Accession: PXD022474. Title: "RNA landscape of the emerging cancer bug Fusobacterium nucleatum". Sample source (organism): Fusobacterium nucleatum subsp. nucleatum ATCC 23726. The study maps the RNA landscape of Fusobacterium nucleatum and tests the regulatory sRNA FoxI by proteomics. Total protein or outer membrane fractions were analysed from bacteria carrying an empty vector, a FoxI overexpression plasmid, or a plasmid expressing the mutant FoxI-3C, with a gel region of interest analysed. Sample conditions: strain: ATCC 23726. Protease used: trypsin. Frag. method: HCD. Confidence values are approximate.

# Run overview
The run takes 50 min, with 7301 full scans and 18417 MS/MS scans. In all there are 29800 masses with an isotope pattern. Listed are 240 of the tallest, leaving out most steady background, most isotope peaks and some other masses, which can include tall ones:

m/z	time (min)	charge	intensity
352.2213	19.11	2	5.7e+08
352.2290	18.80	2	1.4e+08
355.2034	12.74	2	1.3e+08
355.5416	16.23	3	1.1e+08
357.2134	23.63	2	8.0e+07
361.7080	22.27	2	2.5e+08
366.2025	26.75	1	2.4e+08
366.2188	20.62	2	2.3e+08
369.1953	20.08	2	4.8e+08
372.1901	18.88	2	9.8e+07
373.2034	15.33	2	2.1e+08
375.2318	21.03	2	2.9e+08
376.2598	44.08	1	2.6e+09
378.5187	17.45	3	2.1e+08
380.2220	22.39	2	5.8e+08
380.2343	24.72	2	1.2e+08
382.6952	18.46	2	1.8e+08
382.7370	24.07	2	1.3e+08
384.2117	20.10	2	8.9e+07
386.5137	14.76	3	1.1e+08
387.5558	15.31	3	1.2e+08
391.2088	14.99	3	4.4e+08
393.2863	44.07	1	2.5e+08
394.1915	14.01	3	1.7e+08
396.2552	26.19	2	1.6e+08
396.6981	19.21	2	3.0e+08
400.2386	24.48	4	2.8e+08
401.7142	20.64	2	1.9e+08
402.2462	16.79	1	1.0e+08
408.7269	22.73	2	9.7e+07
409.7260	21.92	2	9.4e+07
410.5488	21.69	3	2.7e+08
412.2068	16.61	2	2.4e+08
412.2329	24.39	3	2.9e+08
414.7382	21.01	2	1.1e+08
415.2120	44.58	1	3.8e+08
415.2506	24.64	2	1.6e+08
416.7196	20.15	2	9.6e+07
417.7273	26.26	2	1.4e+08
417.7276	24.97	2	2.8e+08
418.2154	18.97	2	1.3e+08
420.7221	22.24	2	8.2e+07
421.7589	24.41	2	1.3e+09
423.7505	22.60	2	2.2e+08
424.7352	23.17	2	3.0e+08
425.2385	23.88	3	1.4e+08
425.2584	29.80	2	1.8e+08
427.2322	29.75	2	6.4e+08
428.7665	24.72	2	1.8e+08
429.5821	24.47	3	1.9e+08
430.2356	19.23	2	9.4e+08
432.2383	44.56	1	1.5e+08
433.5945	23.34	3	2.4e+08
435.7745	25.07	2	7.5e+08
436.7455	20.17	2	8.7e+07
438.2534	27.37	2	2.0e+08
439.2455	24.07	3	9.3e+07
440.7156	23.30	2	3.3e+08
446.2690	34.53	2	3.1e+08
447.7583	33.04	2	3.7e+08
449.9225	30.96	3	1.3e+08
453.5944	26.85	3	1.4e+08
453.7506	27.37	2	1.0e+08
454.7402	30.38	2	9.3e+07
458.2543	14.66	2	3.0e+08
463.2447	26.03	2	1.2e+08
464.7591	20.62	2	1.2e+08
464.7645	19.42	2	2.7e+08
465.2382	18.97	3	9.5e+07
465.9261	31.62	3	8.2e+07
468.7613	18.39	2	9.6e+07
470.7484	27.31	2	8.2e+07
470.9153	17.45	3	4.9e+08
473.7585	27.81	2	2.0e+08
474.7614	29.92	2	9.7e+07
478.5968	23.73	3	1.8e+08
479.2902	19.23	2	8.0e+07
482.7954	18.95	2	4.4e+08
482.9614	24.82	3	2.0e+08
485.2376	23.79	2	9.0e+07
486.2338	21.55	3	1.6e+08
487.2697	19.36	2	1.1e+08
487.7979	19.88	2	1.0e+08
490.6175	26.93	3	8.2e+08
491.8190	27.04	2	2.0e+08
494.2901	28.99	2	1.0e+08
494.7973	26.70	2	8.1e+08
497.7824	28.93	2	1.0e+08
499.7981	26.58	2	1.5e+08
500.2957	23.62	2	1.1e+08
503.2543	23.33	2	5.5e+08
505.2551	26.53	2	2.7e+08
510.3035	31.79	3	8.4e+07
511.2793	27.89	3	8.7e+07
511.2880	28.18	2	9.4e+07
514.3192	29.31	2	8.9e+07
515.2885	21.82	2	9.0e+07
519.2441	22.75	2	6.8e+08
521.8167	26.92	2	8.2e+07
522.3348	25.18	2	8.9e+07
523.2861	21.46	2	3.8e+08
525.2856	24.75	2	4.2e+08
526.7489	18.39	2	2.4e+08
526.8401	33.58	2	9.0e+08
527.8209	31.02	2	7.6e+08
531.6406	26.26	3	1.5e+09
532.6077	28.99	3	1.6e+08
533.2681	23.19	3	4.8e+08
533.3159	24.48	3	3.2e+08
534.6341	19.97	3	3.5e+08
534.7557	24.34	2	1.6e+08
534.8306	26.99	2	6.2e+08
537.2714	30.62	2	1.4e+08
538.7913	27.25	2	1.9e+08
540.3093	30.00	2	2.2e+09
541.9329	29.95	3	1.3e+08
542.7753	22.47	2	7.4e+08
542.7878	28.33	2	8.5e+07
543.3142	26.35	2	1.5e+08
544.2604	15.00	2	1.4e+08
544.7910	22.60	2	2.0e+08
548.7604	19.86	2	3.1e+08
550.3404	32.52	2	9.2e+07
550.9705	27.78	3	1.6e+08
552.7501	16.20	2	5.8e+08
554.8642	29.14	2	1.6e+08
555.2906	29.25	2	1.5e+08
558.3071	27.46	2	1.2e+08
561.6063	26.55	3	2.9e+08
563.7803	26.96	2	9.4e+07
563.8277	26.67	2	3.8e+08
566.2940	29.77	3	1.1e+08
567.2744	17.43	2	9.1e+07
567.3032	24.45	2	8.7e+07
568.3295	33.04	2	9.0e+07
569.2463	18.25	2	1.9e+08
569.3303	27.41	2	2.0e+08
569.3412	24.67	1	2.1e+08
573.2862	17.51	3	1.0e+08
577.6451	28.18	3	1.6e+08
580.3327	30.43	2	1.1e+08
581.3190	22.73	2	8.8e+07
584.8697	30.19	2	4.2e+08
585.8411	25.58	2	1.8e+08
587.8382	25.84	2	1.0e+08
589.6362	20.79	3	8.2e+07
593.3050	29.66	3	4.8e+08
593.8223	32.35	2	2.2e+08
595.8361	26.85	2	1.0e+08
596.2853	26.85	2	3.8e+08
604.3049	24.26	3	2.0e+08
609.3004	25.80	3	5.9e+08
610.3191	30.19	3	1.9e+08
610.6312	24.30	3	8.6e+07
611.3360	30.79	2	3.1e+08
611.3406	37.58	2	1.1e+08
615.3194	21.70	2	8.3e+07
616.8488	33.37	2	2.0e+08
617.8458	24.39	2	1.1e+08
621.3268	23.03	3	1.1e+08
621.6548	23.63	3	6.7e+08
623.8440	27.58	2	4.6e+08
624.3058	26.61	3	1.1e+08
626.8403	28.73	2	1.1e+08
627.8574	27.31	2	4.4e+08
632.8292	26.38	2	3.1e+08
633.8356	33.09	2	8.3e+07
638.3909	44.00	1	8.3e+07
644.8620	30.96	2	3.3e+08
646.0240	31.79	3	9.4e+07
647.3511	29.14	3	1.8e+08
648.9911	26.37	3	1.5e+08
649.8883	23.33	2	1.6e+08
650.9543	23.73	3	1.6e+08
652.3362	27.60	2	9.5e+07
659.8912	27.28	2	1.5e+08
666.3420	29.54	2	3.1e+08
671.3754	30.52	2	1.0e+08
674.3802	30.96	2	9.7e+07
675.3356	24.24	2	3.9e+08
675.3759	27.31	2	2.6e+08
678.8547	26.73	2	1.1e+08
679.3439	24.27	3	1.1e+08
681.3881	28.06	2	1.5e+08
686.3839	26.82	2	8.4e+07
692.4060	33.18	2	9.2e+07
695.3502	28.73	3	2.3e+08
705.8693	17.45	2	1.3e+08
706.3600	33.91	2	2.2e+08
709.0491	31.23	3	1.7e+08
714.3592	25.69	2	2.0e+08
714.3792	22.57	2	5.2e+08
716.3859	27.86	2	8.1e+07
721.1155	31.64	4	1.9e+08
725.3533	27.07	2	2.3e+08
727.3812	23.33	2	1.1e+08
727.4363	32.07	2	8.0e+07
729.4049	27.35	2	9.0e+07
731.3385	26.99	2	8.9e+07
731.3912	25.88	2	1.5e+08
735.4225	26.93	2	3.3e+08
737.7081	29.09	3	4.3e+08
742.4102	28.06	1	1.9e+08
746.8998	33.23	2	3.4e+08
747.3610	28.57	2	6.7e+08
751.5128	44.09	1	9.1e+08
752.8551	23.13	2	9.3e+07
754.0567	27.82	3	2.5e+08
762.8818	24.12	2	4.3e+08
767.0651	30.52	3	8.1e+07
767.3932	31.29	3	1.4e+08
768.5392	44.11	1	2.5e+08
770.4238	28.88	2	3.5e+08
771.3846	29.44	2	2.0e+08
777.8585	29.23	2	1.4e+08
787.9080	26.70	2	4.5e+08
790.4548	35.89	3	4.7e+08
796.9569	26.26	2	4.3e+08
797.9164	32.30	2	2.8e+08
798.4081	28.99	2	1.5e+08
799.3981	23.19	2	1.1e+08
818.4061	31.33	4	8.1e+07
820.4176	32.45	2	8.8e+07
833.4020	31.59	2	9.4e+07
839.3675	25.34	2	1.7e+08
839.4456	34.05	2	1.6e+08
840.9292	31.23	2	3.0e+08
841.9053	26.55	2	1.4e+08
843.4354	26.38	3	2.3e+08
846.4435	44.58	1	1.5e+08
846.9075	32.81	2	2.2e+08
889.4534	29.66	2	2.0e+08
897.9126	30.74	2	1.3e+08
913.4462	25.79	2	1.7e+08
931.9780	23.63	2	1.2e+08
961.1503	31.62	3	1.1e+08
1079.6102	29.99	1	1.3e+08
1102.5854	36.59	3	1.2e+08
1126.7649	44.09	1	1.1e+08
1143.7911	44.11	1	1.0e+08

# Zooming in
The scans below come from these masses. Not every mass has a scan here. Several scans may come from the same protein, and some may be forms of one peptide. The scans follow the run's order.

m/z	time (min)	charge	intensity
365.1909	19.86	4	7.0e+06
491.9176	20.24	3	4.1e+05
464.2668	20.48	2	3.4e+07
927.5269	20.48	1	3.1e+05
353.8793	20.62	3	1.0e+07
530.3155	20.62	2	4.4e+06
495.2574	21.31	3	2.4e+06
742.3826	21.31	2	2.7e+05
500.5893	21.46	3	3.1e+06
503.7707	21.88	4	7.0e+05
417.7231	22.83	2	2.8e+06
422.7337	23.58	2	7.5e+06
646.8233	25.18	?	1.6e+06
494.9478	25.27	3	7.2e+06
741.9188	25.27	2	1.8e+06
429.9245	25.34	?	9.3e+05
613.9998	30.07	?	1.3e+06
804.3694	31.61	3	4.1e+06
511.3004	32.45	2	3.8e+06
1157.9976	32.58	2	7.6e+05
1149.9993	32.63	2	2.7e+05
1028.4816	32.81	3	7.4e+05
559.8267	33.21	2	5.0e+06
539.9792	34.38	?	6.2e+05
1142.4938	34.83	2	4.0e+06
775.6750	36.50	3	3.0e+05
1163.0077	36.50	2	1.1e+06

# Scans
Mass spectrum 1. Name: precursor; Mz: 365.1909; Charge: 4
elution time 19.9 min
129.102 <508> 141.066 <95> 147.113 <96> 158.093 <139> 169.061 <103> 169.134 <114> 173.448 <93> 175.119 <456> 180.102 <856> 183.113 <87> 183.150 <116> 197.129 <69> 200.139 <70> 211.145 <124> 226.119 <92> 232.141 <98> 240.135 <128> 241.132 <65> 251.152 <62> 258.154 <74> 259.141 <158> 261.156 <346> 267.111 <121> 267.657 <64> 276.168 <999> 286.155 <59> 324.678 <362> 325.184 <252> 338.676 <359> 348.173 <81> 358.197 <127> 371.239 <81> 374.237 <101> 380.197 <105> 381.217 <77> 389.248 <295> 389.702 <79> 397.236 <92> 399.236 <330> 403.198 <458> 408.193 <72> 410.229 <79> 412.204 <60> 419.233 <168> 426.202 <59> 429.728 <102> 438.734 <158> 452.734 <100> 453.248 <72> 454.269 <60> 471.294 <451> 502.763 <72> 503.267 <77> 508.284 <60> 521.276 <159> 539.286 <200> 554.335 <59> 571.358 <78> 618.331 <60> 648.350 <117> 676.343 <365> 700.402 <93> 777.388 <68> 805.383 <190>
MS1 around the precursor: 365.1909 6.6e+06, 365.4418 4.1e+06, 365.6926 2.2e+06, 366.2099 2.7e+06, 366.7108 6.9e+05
Top hit: EGEKIHEVM(+15.99)ITR - probable
Interpreted peaks: 158.093 = y1-NH3+, 169.061 = b2-H2O+, 175.119 = y1+, 258.154 = y2-H2O+, 259.141 = y2-NH3+, 276.168 = y2+, 338.676 = b6-H2O++, 371.239 = y3-H2O+, 389.248 = y3+, 403.198 = b7-H2O++, 412.204 = b7++, 426.202 = b4-H2O+, 452.734 = b8-H2O++, 539.286 = b5-H2O+, 571.358 = y5-CH4SO+, 618.331 = y5-NH3+, 676.343 = b6-H2O+, 700.402 = y6-CH4SO+, 805.383 = b7-H2O+

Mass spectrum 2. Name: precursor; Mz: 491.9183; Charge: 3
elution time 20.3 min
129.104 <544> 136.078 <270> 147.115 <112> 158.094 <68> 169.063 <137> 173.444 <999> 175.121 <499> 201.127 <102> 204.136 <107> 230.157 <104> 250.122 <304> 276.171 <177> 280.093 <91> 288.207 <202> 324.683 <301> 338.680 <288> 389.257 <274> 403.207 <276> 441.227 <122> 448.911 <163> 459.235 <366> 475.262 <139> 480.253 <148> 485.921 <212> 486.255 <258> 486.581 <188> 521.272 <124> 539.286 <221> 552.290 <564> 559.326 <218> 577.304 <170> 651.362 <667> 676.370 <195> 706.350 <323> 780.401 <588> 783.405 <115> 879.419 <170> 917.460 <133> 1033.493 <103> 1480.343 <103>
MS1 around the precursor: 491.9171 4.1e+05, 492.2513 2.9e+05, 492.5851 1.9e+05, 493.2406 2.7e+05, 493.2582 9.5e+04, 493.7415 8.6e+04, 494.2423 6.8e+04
Against scan 1, this peptide measures about 16.00 Da heavier. The peaks in common include scan 1's y1+, y2+ and y3+.
Top hit: EGEKIHEVM(+31.99)ITR - probable
Interpreted peaks: 158.094 = y1-NH3+, 169.063 = b2-H2O+, 175.121 = y1+, 276.171 = y2+, 338.680 = b6-H2O++, 389.257 = y3+, 403.207 = b7-H2O++, 448.911 = y11+++, 459.235 = y7++, 485.921 = precursor-H2O+++, 486.255 = precursor-NH3+++, 539.286 = b5-H2O+, 552.290 = y4+, 651.362 = y5+, 780.401 = y6+, 917.460 = y7+

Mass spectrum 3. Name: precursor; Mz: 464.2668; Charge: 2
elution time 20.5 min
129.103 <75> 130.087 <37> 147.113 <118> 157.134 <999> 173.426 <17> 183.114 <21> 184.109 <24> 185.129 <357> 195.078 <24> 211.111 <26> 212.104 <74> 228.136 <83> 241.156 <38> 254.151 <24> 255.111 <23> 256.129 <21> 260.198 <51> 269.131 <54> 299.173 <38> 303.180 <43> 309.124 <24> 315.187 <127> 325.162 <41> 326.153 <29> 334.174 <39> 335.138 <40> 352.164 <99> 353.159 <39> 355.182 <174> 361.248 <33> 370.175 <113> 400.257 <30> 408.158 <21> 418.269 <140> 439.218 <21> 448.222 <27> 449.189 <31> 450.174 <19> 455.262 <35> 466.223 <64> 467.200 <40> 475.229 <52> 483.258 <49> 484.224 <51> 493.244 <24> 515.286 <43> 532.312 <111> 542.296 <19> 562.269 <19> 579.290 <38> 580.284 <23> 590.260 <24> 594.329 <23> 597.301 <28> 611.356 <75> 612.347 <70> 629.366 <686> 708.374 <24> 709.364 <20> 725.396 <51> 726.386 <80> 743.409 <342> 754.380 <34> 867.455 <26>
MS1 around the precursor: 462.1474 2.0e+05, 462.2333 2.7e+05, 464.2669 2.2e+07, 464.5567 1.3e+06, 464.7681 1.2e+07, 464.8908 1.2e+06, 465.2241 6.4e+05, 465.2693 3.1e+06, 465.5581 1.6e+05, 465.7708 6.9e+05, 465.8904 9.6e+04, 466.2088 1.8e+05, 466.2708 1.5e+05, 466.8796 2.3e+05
Top hit: ALNPNGTIK - confident
Interpreted peaks: 129.103 = y1-H2O+, 130.087 = y1-NH3+, 147.113 = y1+, 157.134 = a2+, 184.109 = int(NP-CO), 185.129 = b2+, 212.104 = int(NP), 228.136 = int(LN), 260.198 = y2+, 299.173 = b3+, 315.187 = y6++, 361.248 = y3+, 370.175 = int(PNGT), 400.257 = y4-H2O+, 418.269 = y4+, 455.262 = precursor-H2O++, 483.258 = int(PNGTI), 493.244 = b5-NH3+, 515.286 = y5-NH3+, 532.312 = y5+, 611.356 = y6-H2O+, 629.366 = y6+, 725.396 = y7-H2O+, 726.386 = y7-NH3+, 743.409 = y7+

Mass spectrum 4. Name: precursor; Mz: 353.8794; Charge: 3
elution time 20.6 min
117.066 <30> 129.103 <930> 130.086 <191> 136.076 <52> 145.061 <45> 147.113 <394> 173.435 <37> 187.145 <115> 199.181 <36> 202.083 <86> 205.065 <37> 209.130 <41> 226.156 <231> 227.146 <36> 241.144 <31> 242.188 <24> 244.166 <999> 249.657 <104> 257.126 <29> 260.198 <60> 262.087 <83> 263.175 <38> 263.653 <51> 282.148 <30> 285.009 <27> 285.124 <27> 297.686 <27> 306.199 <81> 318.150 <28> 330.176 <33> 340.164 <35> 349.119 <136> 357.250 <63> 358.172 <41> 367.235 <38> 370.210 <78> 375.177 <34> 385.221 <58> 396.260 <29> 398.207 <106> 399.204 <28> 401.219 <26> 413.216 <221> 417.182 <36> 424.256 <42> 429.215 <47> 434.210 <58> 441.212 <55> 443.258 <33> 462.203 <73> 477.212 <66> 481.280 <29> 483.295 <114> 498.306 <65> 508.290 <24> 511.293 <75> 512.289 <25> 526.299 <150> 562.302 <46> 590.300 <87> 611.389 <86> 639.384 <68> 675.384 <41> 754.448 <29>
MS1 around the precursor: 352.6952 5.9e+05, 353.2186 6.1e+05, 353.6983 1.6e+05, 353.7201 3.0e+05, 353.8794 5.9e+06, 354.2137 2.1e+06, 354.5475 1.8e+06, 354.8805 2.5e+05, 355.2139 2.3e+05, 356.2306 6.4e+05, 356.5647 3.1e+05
Top hit: IKSGGM(+15.99)LIPK - confident
Interpreted peaks: 129.103 = y1-H2O+, 130.086 = y1-NH3+, 147.113 = y1+, 202.083 = int(SGG), 226.156 = y2-H2O+, 242.188 = b2+, 244.166 = y2+, 262.087 = int(GGM(+15.99)), 318.150 = int(GM(+15.99)L), 330.176 = int(KSGG), 349.119 = int(SGGM(+15.99)), 357.250 = y3+, 401.219 = y8-NH3++, 443.258 = b5+, 526.299 = b6-CH4SO+, 562.302 = a6+, 590.300 = b6+, 639.384 = b7-CH4SO+, 754.448 = y8-CH4SO+

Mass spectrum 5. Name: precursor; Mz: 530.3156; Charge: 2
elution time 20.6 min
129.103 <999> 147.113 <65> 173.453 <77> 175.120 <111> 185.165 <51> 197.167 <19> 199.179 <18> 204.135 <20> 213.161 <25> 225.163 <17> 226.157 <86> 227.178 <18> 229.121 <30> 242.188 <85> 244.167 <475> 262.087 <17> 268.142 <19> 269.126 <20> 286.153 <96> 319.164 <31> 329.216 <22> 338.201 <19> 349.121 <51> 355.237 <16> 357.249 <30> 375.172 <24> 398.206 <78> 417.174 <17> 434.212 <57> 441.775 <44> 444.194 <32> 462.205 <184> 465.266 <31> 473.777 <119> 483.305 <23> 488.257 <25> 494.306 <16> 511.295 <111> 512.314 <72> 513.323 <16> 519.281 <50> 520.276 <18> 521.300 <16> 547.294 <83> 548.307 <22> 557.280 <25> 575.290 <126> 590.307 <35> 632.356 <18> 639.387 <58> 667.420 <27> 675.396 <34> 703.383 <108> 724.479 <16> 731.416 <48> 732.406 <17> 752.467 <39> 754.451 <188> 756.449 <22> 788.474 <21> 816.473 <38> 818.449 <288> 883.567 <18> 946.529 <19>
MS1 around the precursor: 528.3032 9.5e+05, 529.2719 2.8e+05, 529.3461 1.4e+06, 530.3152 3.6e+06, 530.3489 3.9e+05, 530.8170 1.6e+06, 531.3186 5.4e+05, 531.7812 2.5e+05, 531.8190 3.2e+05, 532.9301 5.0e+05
The same neutral mass as scan 4, at another charge and at about the same time. Shared peaks include that scan's b2+, b6+, y1+, y2+ and y3+.
Top hit: IKSGGM(+15.99)LIPK - confident
Interpreted peaks: 129.103 = y1-H2O+, 147.113 = y1+, 225.163 = b2-NH3+, 226.157 = y2-H2O+, 242.188 = b2+, 244.167 = y2+, 262.087 = int(GGM(+15.99)), 329.216 = b3+, 349.121 = int(SGGM(+15.99)), 357.249 = y3+, 375.172 = int(GGM(+15.99)L), 441.775 = y9-CH4SO++, 465.266 = y9-NH3++, 473.777 = y9++, 590.307 = b6+, 639.387 = b7-CH4SO+, 667.420 = y7-CH4SO+, 703.383 = b7+, 731.416 = y7+, 752.467 = b8-CH4SO+, 754.451 = y8-CH4SO+, 788.474 = a8+, 816.473 = b8+, 818.449 = y8+, 946.529 = y9+

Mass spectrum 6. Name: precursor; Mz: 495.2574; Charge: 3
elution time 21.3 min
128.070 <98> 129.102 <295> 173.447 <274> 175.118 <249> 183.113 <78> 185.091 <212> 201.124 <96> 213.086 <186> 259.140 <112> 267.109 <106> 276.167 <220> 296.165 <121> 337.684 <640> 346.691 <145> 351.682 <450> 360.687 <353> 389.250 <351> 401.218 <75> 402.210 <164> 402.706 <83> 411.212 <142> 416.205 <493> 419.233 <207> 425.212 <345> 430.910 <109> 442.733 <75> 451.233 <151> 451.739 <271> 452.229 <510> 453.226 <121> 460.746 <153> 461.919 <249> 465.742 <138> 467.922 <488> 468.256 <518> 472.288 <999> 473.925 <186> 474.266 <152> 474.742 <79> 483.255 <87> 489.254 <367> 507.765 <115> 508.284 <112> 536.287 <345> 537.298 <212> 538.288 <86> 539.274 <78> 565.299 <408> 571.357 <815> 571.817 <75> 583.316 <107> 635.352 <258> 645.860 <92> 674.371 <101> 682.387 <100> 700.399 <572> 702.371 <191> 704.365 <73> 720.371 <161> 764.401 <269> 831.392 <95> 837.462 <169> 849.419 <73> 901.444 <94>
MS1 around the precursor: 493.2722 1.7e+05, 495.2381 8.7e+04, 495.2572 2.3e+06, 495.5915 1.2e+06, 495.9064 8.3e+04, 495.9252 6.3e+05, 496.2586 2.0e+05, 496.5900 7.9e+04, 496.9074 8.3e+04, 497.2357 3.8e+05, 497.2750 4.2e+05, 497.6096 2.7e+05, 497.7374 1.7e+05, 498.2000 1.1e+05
Relative to scan 1, this peptide measures about 26.02 Da heavier. Recurring here: that scan's y1+, y2+ and y3+. Moved by the same mass, divided by the ion's charge: scan 1's b7++ to 425.212.
Top hit: (+26.02)-EGEKIHEVM(+15.99)ITR - probable
Interpreted peaks: 128.070 = a1+, 175.118 = y1+, 185.091 = a2+, 213.086 = b2+, 259.140 = y2-NH3+, 276.167 = y2+, 351.682 = b6-H2O++, 360.687 = b6++, 389.250 = y3+, 416.205 = b7-H2O++, 419.233 = y7-CH4SO++, 425.212 = b7++, 451.233 = y7++, 465.742 = b8-H2O++, 472.288 = y4-CH4SO+, 473.925 = precursor-CH4SO+++, 474.742 = b8++, 489.254 = precursor-H2O+++, 507.765 = y8++, 508.284 = int(EKIH), 536.287 = y4+, 565.299 = b5-H2O+, 571.357 = y5-CH4SO+, 571.817 = y9++, 583.316 = b5+, 635.352 = y5+, 700.399 = y6-CH4SO+, 720.371 = b6+, 764.401 = y6+, 831.392 = b7-H2O+, 837.462 = y7-CH4SO+, 849.419 = b7+, 901.444 = y7+

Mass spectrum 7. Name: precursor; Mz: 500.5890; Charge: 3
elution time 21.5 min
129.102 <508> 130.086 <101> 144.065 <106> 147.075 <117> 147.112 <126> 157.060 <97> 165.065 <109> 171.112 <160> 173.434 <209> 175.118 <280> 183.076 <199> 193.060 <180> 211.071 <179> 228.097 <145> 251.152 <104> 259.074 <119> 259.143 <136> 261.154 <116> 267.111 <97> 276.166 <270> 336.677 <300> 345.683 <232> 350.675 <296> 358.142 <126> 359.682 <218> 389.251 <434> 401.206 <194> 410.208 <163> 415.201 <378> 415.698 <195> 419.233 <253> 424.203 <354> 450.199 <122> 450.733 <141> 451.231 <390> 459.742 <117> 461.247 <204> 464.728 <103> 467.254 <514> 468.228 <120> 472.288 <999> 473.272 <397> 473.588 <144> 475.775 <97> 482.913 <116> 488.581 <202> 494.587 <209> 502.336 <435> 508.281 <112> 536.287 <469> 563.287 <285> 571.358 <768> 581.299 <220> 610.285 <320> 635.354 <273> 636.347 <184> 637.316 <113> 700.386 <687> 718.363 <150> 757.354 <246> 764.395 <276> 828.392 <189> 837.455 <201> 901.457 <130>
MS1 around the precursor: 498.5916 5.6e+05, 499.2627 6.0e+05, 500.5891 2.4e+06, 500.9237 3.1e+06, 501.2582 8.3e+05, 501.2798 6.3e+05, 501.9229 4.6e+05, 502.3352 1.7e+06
Compared with scan 1, the neutral mass is about 42.01 Da heavier. Recurring here: that scan's y1+, y2+ and y3+.
Top hit: (+42.01)-EGEKIHEVM(+15.99)ITR - possible
Interpreted peaks: 144.065 = a1+, 175.118 = y1+, 211.071 = b2-H2O+, 259.143 = y2-NH3+, 276.166 = y2+, 359.682 = b6-H2O++, 389.251 = y3+, 419.233 = y7-CH4SO++, 424.203 = b7-H2O++, 451.231 = y7++, 472.288 = y4-CH4SO+, 494.587 = precursor-H2O+++, 536.287 = y4+, 571.358 = y5-CH4SO+, 581.299 = b5-H2O+, 635.354 = y5+, 636.347 = y10++, 764.395 = y6+, 837.455 = y7-CH4SO+, 901.457 = y7+

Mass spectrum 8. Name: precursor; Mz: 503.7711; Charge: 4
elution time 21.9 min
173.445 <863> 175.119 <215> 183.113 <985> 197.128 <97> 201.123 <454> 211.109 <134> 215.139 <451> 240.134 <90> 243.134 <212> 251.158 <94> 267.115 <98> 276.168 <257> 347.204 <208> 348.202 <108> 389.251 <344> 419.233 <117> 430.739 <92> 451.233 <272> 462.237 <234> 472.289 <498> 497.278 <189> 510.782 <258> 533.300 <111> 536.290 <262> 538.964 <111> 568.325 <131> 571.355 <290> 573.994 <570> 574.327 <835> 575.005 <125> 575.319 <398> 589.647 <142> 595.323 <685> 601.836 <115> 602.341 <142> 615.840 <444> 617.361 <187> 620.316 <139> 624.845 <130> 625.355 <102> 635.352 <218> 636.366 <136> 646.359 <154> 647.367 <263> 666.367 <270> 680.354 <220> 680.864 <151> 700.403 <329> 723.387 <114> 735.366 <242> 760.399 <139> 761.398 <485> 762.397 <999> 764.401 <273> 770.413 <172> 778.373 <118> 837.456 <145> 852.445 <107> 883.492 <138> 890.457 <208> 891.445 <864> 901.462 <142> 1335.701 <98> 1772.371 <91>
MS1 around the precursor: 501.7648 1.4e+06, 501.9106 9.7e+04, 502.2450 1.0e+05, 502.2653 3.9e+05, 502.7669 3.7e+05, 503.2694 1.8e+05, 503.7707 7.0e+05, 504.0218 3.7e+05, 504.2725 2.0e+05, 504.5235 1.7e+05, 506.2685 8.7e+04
Relative to scan 1, the neutral mass is about 554.32 Da heavier. Recurring here: scan 1's y1+, y2+ and y3+.
Top hit: EVGIREGEKIHEVM(+15.99)ITR - confident
Interpreted peaks: 175.119 = y1+, 201.123 = a2+, 211.109 = b2-H2O+, 276.168 = y2+, 389.251 = y3+, 419.233 = y7-CH4SO++, 451.233 = y7++, 472.289 = y4-CH4SO+, 536.290 = y4+, 571.355 = y5-CH4SO+, 595.323 = y15+++, 615.840 = b11-H2O++, 624.845 = b11++, 635.352 = y5+, 666.367 = b6-H2O+, 680.354 = b12-H2O++, 700.403 = y6-CH4SO+, 723.387 = b7-H2O+, 764.401 = y6+, 837.456 = y7-CH4SO+, 901.462 = y7+

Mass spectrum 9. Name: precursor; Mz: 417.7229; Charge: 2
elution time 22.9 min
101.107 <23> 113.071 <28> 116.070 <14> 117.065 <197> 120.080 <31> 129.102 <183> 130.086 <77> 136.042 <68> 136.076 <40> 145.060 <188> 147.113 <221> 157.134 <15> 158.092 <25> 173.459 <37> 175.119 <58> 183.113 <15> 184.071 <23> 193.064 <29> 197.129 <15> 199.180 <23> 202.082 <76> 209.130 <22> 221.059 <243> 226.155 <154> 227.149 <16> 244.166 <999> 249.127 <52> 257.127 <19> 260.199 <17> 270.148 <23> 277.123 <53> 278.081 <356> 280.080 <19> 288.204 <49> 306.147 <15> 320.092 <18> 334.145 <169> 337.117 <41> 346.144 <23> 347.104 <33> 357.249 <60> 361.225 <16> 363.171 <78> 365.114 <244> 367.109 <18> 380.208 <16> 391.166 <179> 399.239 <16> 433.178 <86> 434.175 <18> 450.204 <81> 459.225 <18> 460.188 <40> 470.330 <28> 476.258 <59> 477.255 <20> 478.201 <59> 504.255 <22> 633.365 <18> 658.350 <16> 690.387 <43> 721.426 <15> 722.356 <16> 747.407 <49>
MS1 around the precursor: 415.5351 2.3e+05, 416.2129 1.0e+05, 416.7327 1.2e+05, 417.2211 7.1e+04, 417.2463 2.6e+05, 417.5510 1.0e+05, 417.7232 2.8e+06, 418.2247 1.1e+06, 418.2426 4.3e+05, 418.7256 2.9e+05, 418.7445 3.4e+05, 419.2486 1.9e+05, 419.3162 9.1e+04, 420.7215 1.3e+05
Against scan 4, this peptide measures about 225.19 Da lighter. Shared peaks include scan 4's y1+, y2+ and y3+. Shifted by that mass: scan 4's b6+ to 365.114 (b4+ here).
Top hit: SGGM(+31.99)LIPK - probable
Interpreted peaks: 101.107 = immonium K, 117.065 = a2+, 129.102 = y1-H2O+, 130.086 = y1-NH3+, 145.060 = b2+, 147.113 = y1+, 184.071 = b3-H2O+, 193.064 = int(GM(+31.99)-CO), 202.082 = b3+, 221.059 = int(GM(+31.99)), 226.155 = y2-H2O+, 244.166 = y2+, 249.127 = int(M(+31.99)L-CO), 277.123 = int(M(+31.99)L), 278.081 = int(GGM(+31.99)), 334.145 = int(GM(+31.99)L), 337.117 = a4+, 347.104 = b4-H2O+, 357.249 = y3+, 365.114 = b4+, 391.166 = int(GGM(+31.99)L), 450.204 = a5+, 460.188 = b5-H2O+, 470.330 = y4+, 478.201 = b5+, 633.365 = y5+, 690.387 = y6+, 747.407 = y7+

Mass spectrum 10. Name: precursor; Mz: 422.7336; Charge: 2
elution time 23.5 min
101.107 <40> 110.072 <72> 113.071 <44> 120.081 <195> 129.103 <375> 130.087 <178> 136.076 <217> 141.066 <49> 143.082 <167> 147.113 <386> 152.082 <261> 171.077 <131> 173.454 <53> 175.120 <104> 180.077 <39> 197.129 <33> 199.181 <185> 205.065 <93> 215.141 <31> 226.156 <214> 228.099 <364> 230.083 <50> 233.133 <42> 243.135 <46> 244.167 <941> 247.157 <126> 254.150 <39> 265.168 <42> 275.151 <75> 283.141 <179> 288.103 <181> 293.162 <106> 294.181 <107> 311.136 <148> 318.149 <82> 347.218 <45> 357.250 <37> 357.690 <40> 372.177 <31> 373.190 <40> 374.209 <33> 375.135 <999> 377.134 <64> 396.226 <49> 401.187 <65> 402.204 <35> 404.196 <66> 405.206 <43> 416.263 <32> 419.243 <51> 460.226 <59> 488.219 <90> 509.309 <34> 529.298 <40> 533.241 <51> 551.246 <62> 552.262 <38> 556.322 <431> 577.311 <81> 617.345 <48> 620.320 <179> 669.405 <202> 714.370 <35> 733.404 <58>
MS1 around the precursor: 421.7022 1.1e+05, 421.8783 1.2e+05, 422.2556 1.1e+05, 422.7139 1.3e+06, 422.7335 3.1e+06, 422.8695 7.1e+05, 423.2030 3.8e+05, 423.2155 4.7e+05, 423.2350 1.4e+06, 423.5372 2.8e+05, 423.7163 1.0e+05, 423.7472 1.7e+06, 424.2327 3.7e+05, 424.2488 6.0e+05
Compared with scan 4, this peptide measures about 215.16 Da lighter. Shared peaks include scan 4's y1+, y2+ and y3+. Shifted by that mass: that scan's b5+ to 228.099 (b3+ here), b6+ to 375.135 (b4+ here).
Top hit: (+26.02)-SGGM(+15.99)LIPK - probable
Interpreted peaks: 101.107 = immonium K, 129.103 = y1-H2O+, 130.087 = y1-NH3+, 143.082 = a2+, 147.113 = y1+, 171.077 = b2+, 226.156 = y2-H2O+, 228.099 = b3+, 244.167 = y2+, 311.136 = b4-CH4SO+, 318.149 = int(GM(+15.99)L), 357.250 = y3+, 375.135 = b4+, 460.226 = a5+, 488.219 = b5+

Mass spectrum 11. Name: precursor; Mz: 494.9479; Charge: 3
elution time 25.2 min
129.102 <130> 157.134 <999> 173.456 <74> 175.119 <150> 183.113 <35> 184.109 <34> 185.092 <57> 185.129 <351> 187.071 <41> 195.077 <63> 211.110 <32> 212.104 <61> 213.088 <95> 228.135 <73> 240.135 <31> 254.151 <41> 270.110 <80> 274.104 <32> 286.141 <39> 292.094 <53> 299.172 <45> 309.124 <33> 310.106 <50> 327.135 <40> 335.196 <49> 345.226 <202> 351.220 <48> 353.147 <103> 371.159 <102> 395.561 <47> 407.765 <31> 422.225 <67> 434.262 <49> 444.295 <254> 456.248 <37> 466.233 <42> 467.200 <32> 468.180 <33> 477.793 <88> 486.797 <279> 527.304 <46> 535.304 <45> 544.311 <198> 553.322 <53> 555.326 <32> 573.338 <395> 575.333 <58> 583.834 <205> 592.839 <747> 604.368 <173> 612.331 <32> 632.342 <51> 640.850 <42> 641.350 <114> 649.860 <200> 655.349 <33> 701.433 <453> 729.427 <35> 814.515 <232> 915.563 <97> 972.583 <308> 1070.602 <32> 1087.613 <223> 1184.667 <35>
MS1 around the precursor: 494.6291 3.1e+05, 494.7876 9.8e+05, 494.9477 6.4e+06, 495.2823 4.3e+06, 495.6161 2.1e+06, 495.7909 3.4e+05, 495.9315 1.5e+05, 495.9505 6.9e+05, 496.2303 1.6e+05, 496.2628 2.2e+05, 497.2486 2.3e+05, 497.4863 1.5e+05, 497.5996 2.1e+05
Relative to scan 3, the neutral mass is about 555.30 Da heavier. The peaks in common include scan 3's b2+ and b3+. Moved by the same mass, divided by the ion's charge: scan 3's y5+ to 1087.613 (y10+ here), y6+ to 1184.667 (y11+ here), y6++ to 592.839 (y11++ here).
Top hit: ALNPN(+0.98)GTIKEVGIR - confident
Interpreted peaks: 157.134 = a2+, 175.119 = y1+, 184.109 = int(NP-CO), 185.092 = int(PN(+0.98)-CO), 185.129 = b2+, 212.104 = int(NP), 213.088 = int(PN(+0.98)), 228.135 = int(LN), 270.110 = int(PN(+0.98)G), 274.104 = int(N(+0.98)GT), 286.141 = int(EVG), 299.172 = b3+, 345.226 = y3+, 351.220 = y6++, 371.159 = int(PN(+0.98)GT), 395.561 = y11+++, 407.765 = y7++, 444.295 = y4+, 477.793 = y9-H2O++, 486.797 = y9++, 535.304 = y10-H2O++, 544.311 = y10++, 555.326 = y5-H2O+, 573.338 = y5+, 583.834 = y11-H2O++, 592.839 = y11++, 640.850 = y12-H2O++, 641.350 = y12-NH3++, 649.860 = y12++, 701.433 = y6+, 814.515 = y7+, 915.563 = y8+, 972.583 = y9+, 1087.613 = y10+, 1184.667 = y11+

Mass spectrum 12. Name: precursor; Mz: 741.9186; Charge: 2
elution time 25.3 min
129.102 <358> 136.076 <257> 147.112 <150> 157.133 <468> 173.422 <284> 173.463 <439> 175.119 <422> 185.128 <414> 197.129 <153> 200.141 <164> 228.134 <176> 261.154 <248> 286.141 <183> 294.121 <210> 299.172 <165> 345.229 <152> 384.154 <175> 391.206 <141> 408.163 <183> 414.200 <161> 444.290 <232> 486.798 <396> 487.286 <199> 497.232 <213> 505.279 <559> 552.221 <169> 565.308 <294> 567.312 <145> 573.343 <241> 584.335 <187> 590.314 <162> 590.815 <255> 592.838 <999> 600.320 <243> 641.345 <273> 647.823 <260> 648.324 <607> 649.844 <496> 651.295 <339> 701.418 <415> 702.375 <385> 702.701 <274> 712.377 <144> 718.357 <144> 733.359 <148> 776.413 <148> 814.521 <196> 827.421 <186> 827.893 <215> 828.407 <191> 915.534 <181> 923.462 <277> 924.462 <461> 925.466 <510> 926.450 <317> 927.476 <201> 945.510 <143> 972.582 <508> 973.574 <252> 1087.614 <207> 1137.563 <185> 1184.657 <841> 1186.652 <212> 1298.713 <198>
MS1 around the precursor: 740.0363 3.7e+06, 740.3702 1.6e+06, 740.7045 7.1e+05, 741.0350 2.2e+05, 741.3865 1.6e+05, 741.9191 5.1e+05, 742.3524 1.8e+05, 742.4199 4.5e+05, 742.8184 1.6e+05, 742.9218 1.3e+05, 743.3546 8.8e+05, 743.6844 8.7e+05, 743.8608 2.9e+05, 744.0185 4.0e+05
Same neutral mass as scan 11, at another charge and at about the same time. Shared peaks include that scan's y6+, y7+, y9+, y9++, y10+, y11+, y11++ and y12++.
Top hit: ALNPN(+0.98)GTIKEVGIR - confident
Interpreted peaks: 157.133 = a2+, 175.119 = y1+, 185.128 = b2+, 286.141 = int(EVG), 299.172 = b3+, 345.229 = y3+, 384.154 = int(NPN(+0.98)G), 444.290 = y4+, 486.798 = y9++, 573.343 = y5+, 592.838 = y11++, 641.345 = y12-NH3++, 649.844 = y12++, 701.418 = y6+, 814.521 = y7+, 972.582 = y9+, 1087.614 = y10+, 1184.657 = y11+, 1298.713 = y12+

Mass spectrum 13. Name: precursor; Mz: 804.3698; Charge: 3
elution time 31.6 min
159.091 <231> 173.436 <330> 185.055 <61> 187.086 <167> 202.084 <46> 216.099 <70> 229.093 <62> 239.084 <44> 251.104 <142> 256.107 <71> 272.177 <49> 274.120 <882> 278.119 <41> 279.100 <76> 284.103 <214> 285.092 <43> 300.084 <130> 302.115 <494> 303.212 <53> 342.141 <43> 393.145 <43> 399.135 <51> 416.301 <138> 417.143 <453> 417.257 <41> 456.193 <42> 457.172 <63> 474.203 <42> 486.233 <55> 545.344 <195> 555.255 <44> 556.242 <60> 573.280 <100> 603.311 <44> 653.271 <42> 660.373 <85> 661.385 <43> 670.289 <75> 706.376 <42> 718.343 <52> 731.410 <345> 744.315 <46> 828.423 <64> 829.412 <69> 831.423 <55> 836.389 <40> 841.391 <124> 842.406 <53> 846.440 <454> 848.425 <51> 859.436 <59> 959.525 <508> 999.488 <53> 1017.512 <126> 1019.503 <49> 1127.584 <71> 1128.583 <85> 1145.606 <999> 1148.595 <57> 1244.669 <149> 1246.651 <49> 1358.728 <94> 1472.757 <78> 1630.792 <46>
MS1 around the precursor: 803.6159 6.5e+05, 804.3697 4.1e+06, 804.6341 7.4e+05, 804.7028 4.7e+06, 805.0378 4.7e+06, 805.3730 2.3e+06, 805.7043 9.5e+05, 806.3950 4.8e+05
Top hit: DWDYNSGTNNVWLDADELRK - confident
Interpreted peaks: 159.091 = immonium W, 202.084 = int(NS), 216.099 = int(TN), 229.093 = int(NN), 251.104 = int(DY-CO), 274.120 = a2+, 279.100 = int(DY), 284.103 = b2-H2O+, 302.115 = b2+, 303.212 = y2+, 393.145 = int(DYN), 399.135 = b3-H2O+, 416.301 = y3+, 417.143 = b3+, 545.344 = y4+, 660.373 = y5+, 731.410 = y6+, 828.423 = y7-H2O+, 829.412 = y7-NH3+, 846.440 = y7+, 859.436 = y15++, 959.525 = y8+, 1127.584 = y9-H2O+, 1128.583 = y9-NH3+, 1145.606 = y9+, 1244.669 = y10+, 1358.728 = y11+, 1472.757 = y12+

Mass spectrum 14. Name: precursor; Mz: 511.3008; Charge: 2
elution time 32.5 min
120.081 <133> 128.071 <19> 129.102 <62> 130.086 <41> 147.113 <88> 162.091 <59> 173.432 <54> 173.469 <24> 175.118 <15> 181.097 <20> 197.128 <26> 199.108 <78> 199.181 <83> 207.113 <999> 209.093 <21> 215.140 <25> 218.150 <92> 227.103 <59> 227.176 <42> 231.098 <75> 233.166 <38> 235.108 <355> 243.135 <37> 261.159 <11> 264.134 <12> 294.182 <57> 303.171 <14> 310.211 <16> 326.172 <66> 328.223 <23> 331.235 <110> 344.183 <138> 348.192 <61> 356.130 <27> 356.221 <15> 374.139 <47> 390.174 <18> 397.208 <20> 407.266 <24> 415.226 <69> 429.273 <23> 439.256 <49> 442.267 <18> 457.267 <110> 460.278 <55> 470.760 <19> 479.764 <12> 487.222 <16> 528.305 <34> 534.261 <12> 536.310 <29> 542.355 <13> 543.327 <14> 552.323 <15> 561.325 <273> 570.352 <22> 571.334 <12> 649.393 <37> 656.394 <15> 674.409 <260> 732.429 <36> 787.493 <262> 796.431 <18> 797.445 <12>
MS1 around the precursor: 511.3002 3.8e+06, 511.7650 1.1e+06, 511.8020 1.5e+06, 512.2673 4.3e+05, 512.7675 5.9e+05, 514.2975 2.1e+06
Top hit: SFLITELAK - confident
Interpreted peaks: 120.081 = immonium F, 129.102 = y1-H2O+, 130.086 = y1-NH3+, 147.113 = y1+, 197.128 = int(IT-H2O), 199.181 = int(LI-CO), 207.113 = a2+, 215.140 = int(IT), 218.150 = y2+, 227.176 = int(LI), 231.098 = int(TE), 233.166 = int(FL-CO), 235.108 = b2+, 243.135 = int(EL), 261.159 = int(FL), 310.211 = int(LIT-H2O), 326.172 = int(ITE-H2O), 328.223 = int(LIT), 331.235 = y3+, 344.183 = int(ITE), 348.192 = b3+, 442.267 = y4-H2O+, 457.267 = int(LITE), 460.278 = y4+, 561.325 = y5+, 656.394 = y6-H2O+, 674.409 = y6+, 787.493 = y7+

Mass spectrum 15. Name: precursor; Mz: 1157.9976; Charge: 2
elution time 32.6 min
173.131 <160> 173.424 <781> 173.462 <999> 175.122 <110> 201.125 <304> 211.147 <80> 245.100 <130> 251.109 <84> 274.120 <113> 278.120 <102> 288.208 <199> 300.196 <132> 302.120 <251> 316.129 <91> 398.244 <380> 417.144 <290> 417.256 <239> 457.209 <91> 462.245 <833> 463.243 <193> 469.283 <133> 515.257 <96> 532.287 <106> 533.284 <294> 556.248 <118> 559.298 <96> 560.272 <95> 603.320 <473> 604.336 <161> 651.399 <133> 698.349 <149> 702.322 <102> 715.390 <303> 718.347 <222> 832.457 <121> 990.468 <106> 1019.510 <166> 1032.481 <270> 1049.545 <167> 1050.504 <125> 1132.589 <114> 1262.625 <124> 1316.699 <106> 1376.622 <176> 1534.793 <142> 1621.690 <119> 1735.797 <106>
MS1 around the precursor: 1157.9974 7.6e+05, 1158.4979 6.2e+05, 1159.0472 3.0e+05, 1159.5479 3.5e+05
Relative to scan 13, this peptide measures about 96.11 Da lighter. Shared peaks include that scan's b2+ and b3+. Shifted by that mass: scan 13's y11+ to 1262.625 (y10+ here).
Top hit: DWDYNSGTNNVW(+31.99)LDADELR - probable
Interpreted peaks: 175.122 = y1+, 274.120 = a2+, 288.208 = y2+, 302.120 = b2+, 417.144 = b3+, 417.256 = y3+, 515.257 = y4-NH3+, 532.287 = y4+, 603.320 = y5+, 718.347 = y6+, 1032.481 = y8-NH3+, 1262.625 = y10+, 1735.797 = y15+

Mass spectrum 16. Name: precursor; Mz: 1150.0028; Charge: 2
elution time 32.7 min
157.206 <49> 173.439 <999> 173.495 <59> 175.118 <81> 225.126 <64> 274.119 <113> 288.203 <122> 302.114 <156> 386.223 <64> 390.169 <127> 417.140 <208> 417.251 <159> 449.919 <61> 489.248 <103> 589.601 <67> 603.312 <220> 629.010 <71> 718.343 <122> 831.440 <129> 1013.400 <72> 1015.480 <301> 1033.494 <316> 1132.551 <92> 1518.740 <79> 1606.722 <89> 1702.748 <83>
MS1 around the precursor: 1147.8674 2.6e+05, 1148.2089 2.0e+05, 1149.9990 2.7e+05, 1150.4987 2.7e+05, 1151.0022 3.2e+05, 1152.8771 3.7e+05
Relative to scan 15, the neutral mass is about 15.99 Da lighter. Shared peaks include scan 15's b2+, b3+, y1+, y2+, y3+, y5+ and y6+.
Top hit: DWDYNSGTNNVW(+15.99)LDADELR - likely
Interpreted peaks: 175.118 = y1+, 274.119 = a2+, 288.203 = y2+, 302.114 = b2+, 417.140 = b3+, 417.251 = y3+, 603.312 = y5+, 718.343 = y6+, 1015.480 = y8-H2O+, 1033.494 = y8+, 1132.551 = y9+, 1518.740 = y13+, 1702.748 = y15-NH3+

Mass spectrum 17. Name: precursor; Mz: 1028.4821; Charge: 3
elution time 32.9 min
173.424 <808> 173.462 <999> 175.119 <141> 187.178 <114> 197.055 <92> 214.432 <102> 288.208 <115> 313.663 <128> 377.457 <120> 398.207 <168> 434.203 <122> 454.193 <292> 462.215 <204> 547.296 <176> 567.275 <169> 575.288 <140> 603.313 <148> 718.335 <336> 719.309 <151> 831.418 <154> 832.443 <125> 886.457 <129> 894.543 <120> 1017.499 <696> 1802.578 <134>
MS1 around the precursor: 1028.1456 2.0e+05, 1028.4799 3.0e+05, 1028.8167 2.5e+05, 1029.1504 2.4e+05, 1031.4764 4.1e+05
Top hit: SGGM(+15.99)LIPKDWDYNSGTNNVWLDADELR with an M+1 precursor - probable
Interpreted peaks: 175.119 = y1+, 288.208 = y2+, 398.207 = b5-CH4SO+, 547.296 = a6+, 575.288 = b6+, 603.313 = y5+, 718.335 = y6+, 831.418 = y7+, 1017.499 = y8+

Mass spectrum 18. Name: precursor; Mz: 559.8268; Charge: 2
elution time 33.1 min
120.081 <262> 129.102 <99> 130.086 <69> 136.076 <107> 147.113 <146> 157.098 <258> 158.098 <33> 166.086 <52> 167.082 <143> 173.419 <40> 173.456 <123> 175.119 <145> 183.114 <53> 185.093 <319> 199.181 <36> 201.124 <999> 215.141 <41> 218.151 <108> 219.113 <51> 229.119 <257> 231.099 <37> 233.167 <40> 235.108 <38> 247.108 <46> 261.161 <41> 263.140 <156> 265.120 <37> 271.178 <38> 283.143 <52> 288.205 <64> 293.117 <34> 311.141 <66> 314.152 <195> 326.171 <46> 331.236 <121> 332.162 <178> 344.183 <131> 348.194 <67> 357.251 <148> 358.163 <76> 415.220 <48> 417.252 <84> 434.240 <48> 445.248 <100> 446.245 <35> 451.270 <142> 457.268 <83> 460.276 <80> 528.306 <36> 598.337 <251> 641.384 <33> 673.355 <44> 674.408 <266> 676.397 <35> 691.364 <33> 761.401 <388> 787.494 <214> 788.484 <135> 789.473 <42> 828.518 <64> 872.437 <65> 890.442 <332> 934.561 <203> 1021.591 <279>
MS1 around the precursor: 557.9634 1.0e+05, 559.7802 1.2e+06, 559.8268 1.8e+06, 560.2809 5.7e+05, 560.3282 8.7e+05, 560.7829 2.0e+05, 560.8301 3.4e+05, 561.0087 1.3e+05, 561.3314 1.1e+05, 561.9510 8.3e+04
Compared with scan 14, the neutral mass is about 97.05 Da heavier. Shared peaks include scan 14's y1+, y2+, y3+, y4+, y6+ and y7+. Shifted by that mass: scan 14's b2+ to 332.162 (b3+ here), b3+ to 445.248 (b4+ here).
Top hit: PSFLITELAK - confident
Interpreted peaks: 120.081 = immonium F, 129.102 = y1-H2O+, 130.086 = y1-NH3+, 147.113 = y1+, 157.098 = a2+, 167.082 = b2-H2O+, 185.093 = b2+, 201.124 = y2-NH3+, 215.141 = int(IT), 218.151 = y2+, 231.099 = int(TE), 233.167 = int(FL-CO), 235.108 = int(SF), 261.161 = int(FL), 314.152 = b3-H2O+, 326.171 = int(ITE-H2O), 331.236 = y3+, 332.162 = b3+, 344.183 = int(ITE), 348.194 = int(SFL), 415.220 = int(TELA), 417.252 = a4+, 445.248 = b4+, 457.268 = int(LITE), 460.276 = y4+, 674.408 = y6+, 787.494 = y7+, 934.561 = y8+, 1021.591 = y9+

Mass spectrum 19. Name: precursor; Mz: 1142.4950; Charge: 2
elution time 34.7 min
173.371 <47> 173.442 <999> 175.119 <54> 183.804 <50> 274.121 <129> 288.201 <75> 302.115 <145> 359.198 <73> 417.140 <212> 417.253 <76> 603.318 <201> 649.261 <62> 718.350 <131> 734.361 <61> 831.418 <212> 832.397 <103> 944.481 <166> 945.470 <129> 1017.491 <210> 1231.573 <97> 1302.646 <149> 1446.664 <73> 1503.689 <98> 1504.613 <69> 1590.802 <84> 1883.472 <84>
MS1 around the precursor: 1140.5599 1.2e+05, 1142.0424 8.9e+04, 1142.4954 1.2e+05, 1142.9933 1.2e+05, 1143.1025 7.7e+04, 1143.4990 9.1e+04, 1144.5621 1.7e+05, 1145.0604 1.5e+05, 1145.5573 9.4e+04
Relative to scan 15, the neutral mass is about 31.01 Da lighter. Recurring here: that scan's b2+, b3+, y1+, y2+, y3+, y5+ and y6+.
Top hit: DWDYNSGTNN(+0.98)VWLDADELR - likely; or DWDYNSGTN(+0.98)NVWLDADELR - unlikely
Localization is not certain.
Interpreted peaks (best match): 175.119 = y1+, 274.121 = a2+, 288.201 = y2+, 302.115 = b2+, 417.140 = b3+, 417.253 = y3+, 603.318 = y5+, 718.350 = y6+, 831.418 = y7+, 1017.491 = y8+, 1231.573 = y10+, 1446.664 = y12+, 1503.689 = y13+

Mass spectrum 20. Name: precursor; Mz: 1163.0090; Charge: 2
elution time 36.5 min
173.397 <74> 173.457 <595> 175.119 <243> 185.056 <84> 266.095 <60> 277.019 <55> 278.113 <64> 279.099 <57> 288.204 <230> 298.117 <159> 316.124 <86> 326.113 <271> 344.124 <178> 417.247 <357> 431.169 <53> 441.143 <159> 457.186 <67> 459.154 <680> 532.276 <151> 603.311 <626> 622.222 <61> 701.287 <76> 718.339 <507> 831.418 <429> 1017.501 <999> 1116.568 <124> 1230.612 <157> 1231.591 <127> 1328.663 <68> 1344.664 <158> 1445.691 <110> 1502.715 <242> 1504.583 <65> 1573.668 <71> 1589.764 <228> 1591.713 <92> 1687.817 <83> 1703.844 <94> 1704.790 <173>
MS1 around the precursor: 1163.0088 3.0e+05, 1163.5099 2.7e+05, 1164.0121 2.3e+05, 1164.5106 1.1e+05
Compared with scan 15, this peptide measures about 10.02 Da heavier. The peaks in common include that scan's y1+, y2+, y3+, y4+, y5+ and y6+.
Top hit: (+42.01)-DWDYNSGTNNVWLDADELR - probable
Interpreted peaks: 175.119 = y1+, 278.113 = int(YN), 279.099 = int(DY), 288.204 = y2+, 316.124 = a2+, 326.113 = b2-H2O+, 344.124 = b2+, 417.247 = y3+, 441.143 = b3-H2O+, 459.154 = b3+, 532.276 = y4+, 603.311 = y5+, 622.222 = b4+, 718.339 = y6+, 831.418 = y7+, 1017.501 = y8+, 1116.568 = y9+, 1230.612 = y10+, 1344.664 = y11+, 1445.691 = y12+, 1502.715 = y13+, 1589.764 = y14+

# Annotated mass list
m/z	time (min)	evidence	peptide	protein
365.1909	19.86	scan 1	EGEKIHEVM(+15.99)ITR	pseB
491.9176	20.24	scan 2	EGEKIHEVM(+31.99)ITR	pseB
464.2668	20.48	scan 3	ALNPNGTIK	pseB
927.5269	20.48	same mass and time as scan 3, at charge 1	ALNPNGTIK	pseB
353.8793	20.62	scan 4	IKSGGM(+15.99)LIPK	pseB
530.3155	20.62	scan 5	IKSGGM(+15.99)LIPK	pseB
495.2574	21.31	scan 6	(+26.02)-EGEKIHEVM(+15.99)ITR	pseB
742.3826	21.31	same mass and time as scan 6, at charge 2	(+26.02)-EGEKIHEVM(+15.99)ITR	pseB
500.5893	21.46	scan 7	(+42.01)-EGEKIHEVM(+15.99)ITR (uncertain)	pseB, if the peptide is right
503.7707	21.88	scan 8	EVGIREGEKIHEVM(+15.99)ITR	pseB
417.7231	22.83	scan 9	SGGM(+31.99)LIPK	pseB
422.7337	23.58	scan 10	(+26.02)-SGGM(+15.99)LIPK	pseB
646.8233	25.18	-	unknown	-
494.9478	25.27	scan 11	ALNPN(+0.98)GTIKEVGIR	pseB
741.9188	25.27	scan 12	ALNPN(+0.98)GTIKEVGIR	pseB
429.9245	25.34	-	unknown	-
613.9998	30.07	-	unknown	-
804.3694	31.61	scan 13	DWDYNSGTNNVWLDADELRK	pseB
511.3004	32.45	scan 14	SFLITELAK	pseB
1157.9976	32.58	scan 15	DWDYNSGTNNVW(+31.99)LDADELR	pseB
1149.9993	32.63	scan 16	DWDYNSGTNNVW(+15.99)LDADELR (uncertain)	pseB, if the peptide is right
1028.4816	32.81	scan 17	SGGM(+15.99)LIPKDWDYNSGTNNVWLDADELR with an M+1 precursor	pseB
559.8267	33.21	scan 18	PSFLITELAK	pseB
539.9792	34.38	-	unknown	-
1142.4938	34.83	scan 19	DWDYNSGTNN(+0.98)VWLDADELR (site uncertain)	pseB
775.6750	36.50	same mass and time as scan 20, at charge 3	(+42.01)-DWDYNSGTNNVWLDADELR	pseB
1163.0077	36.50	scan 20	(+42.01)-DWDYNSGTNNVWLDADELR	pseB

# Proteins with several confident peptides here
- Scans 1, 2, 3, 4, 5, 6, 8, 9, 10, 11, 12, 13, 14, 15, 17, 18, 19 and 20: 11 peptides of UDP-N-acetylglucosamine 4,6-dehydratase (pseB, D5RFG3). These scans cover residues 236-271 and 298-327 of its 336 residues. Scans 7 and 16 may belong here too.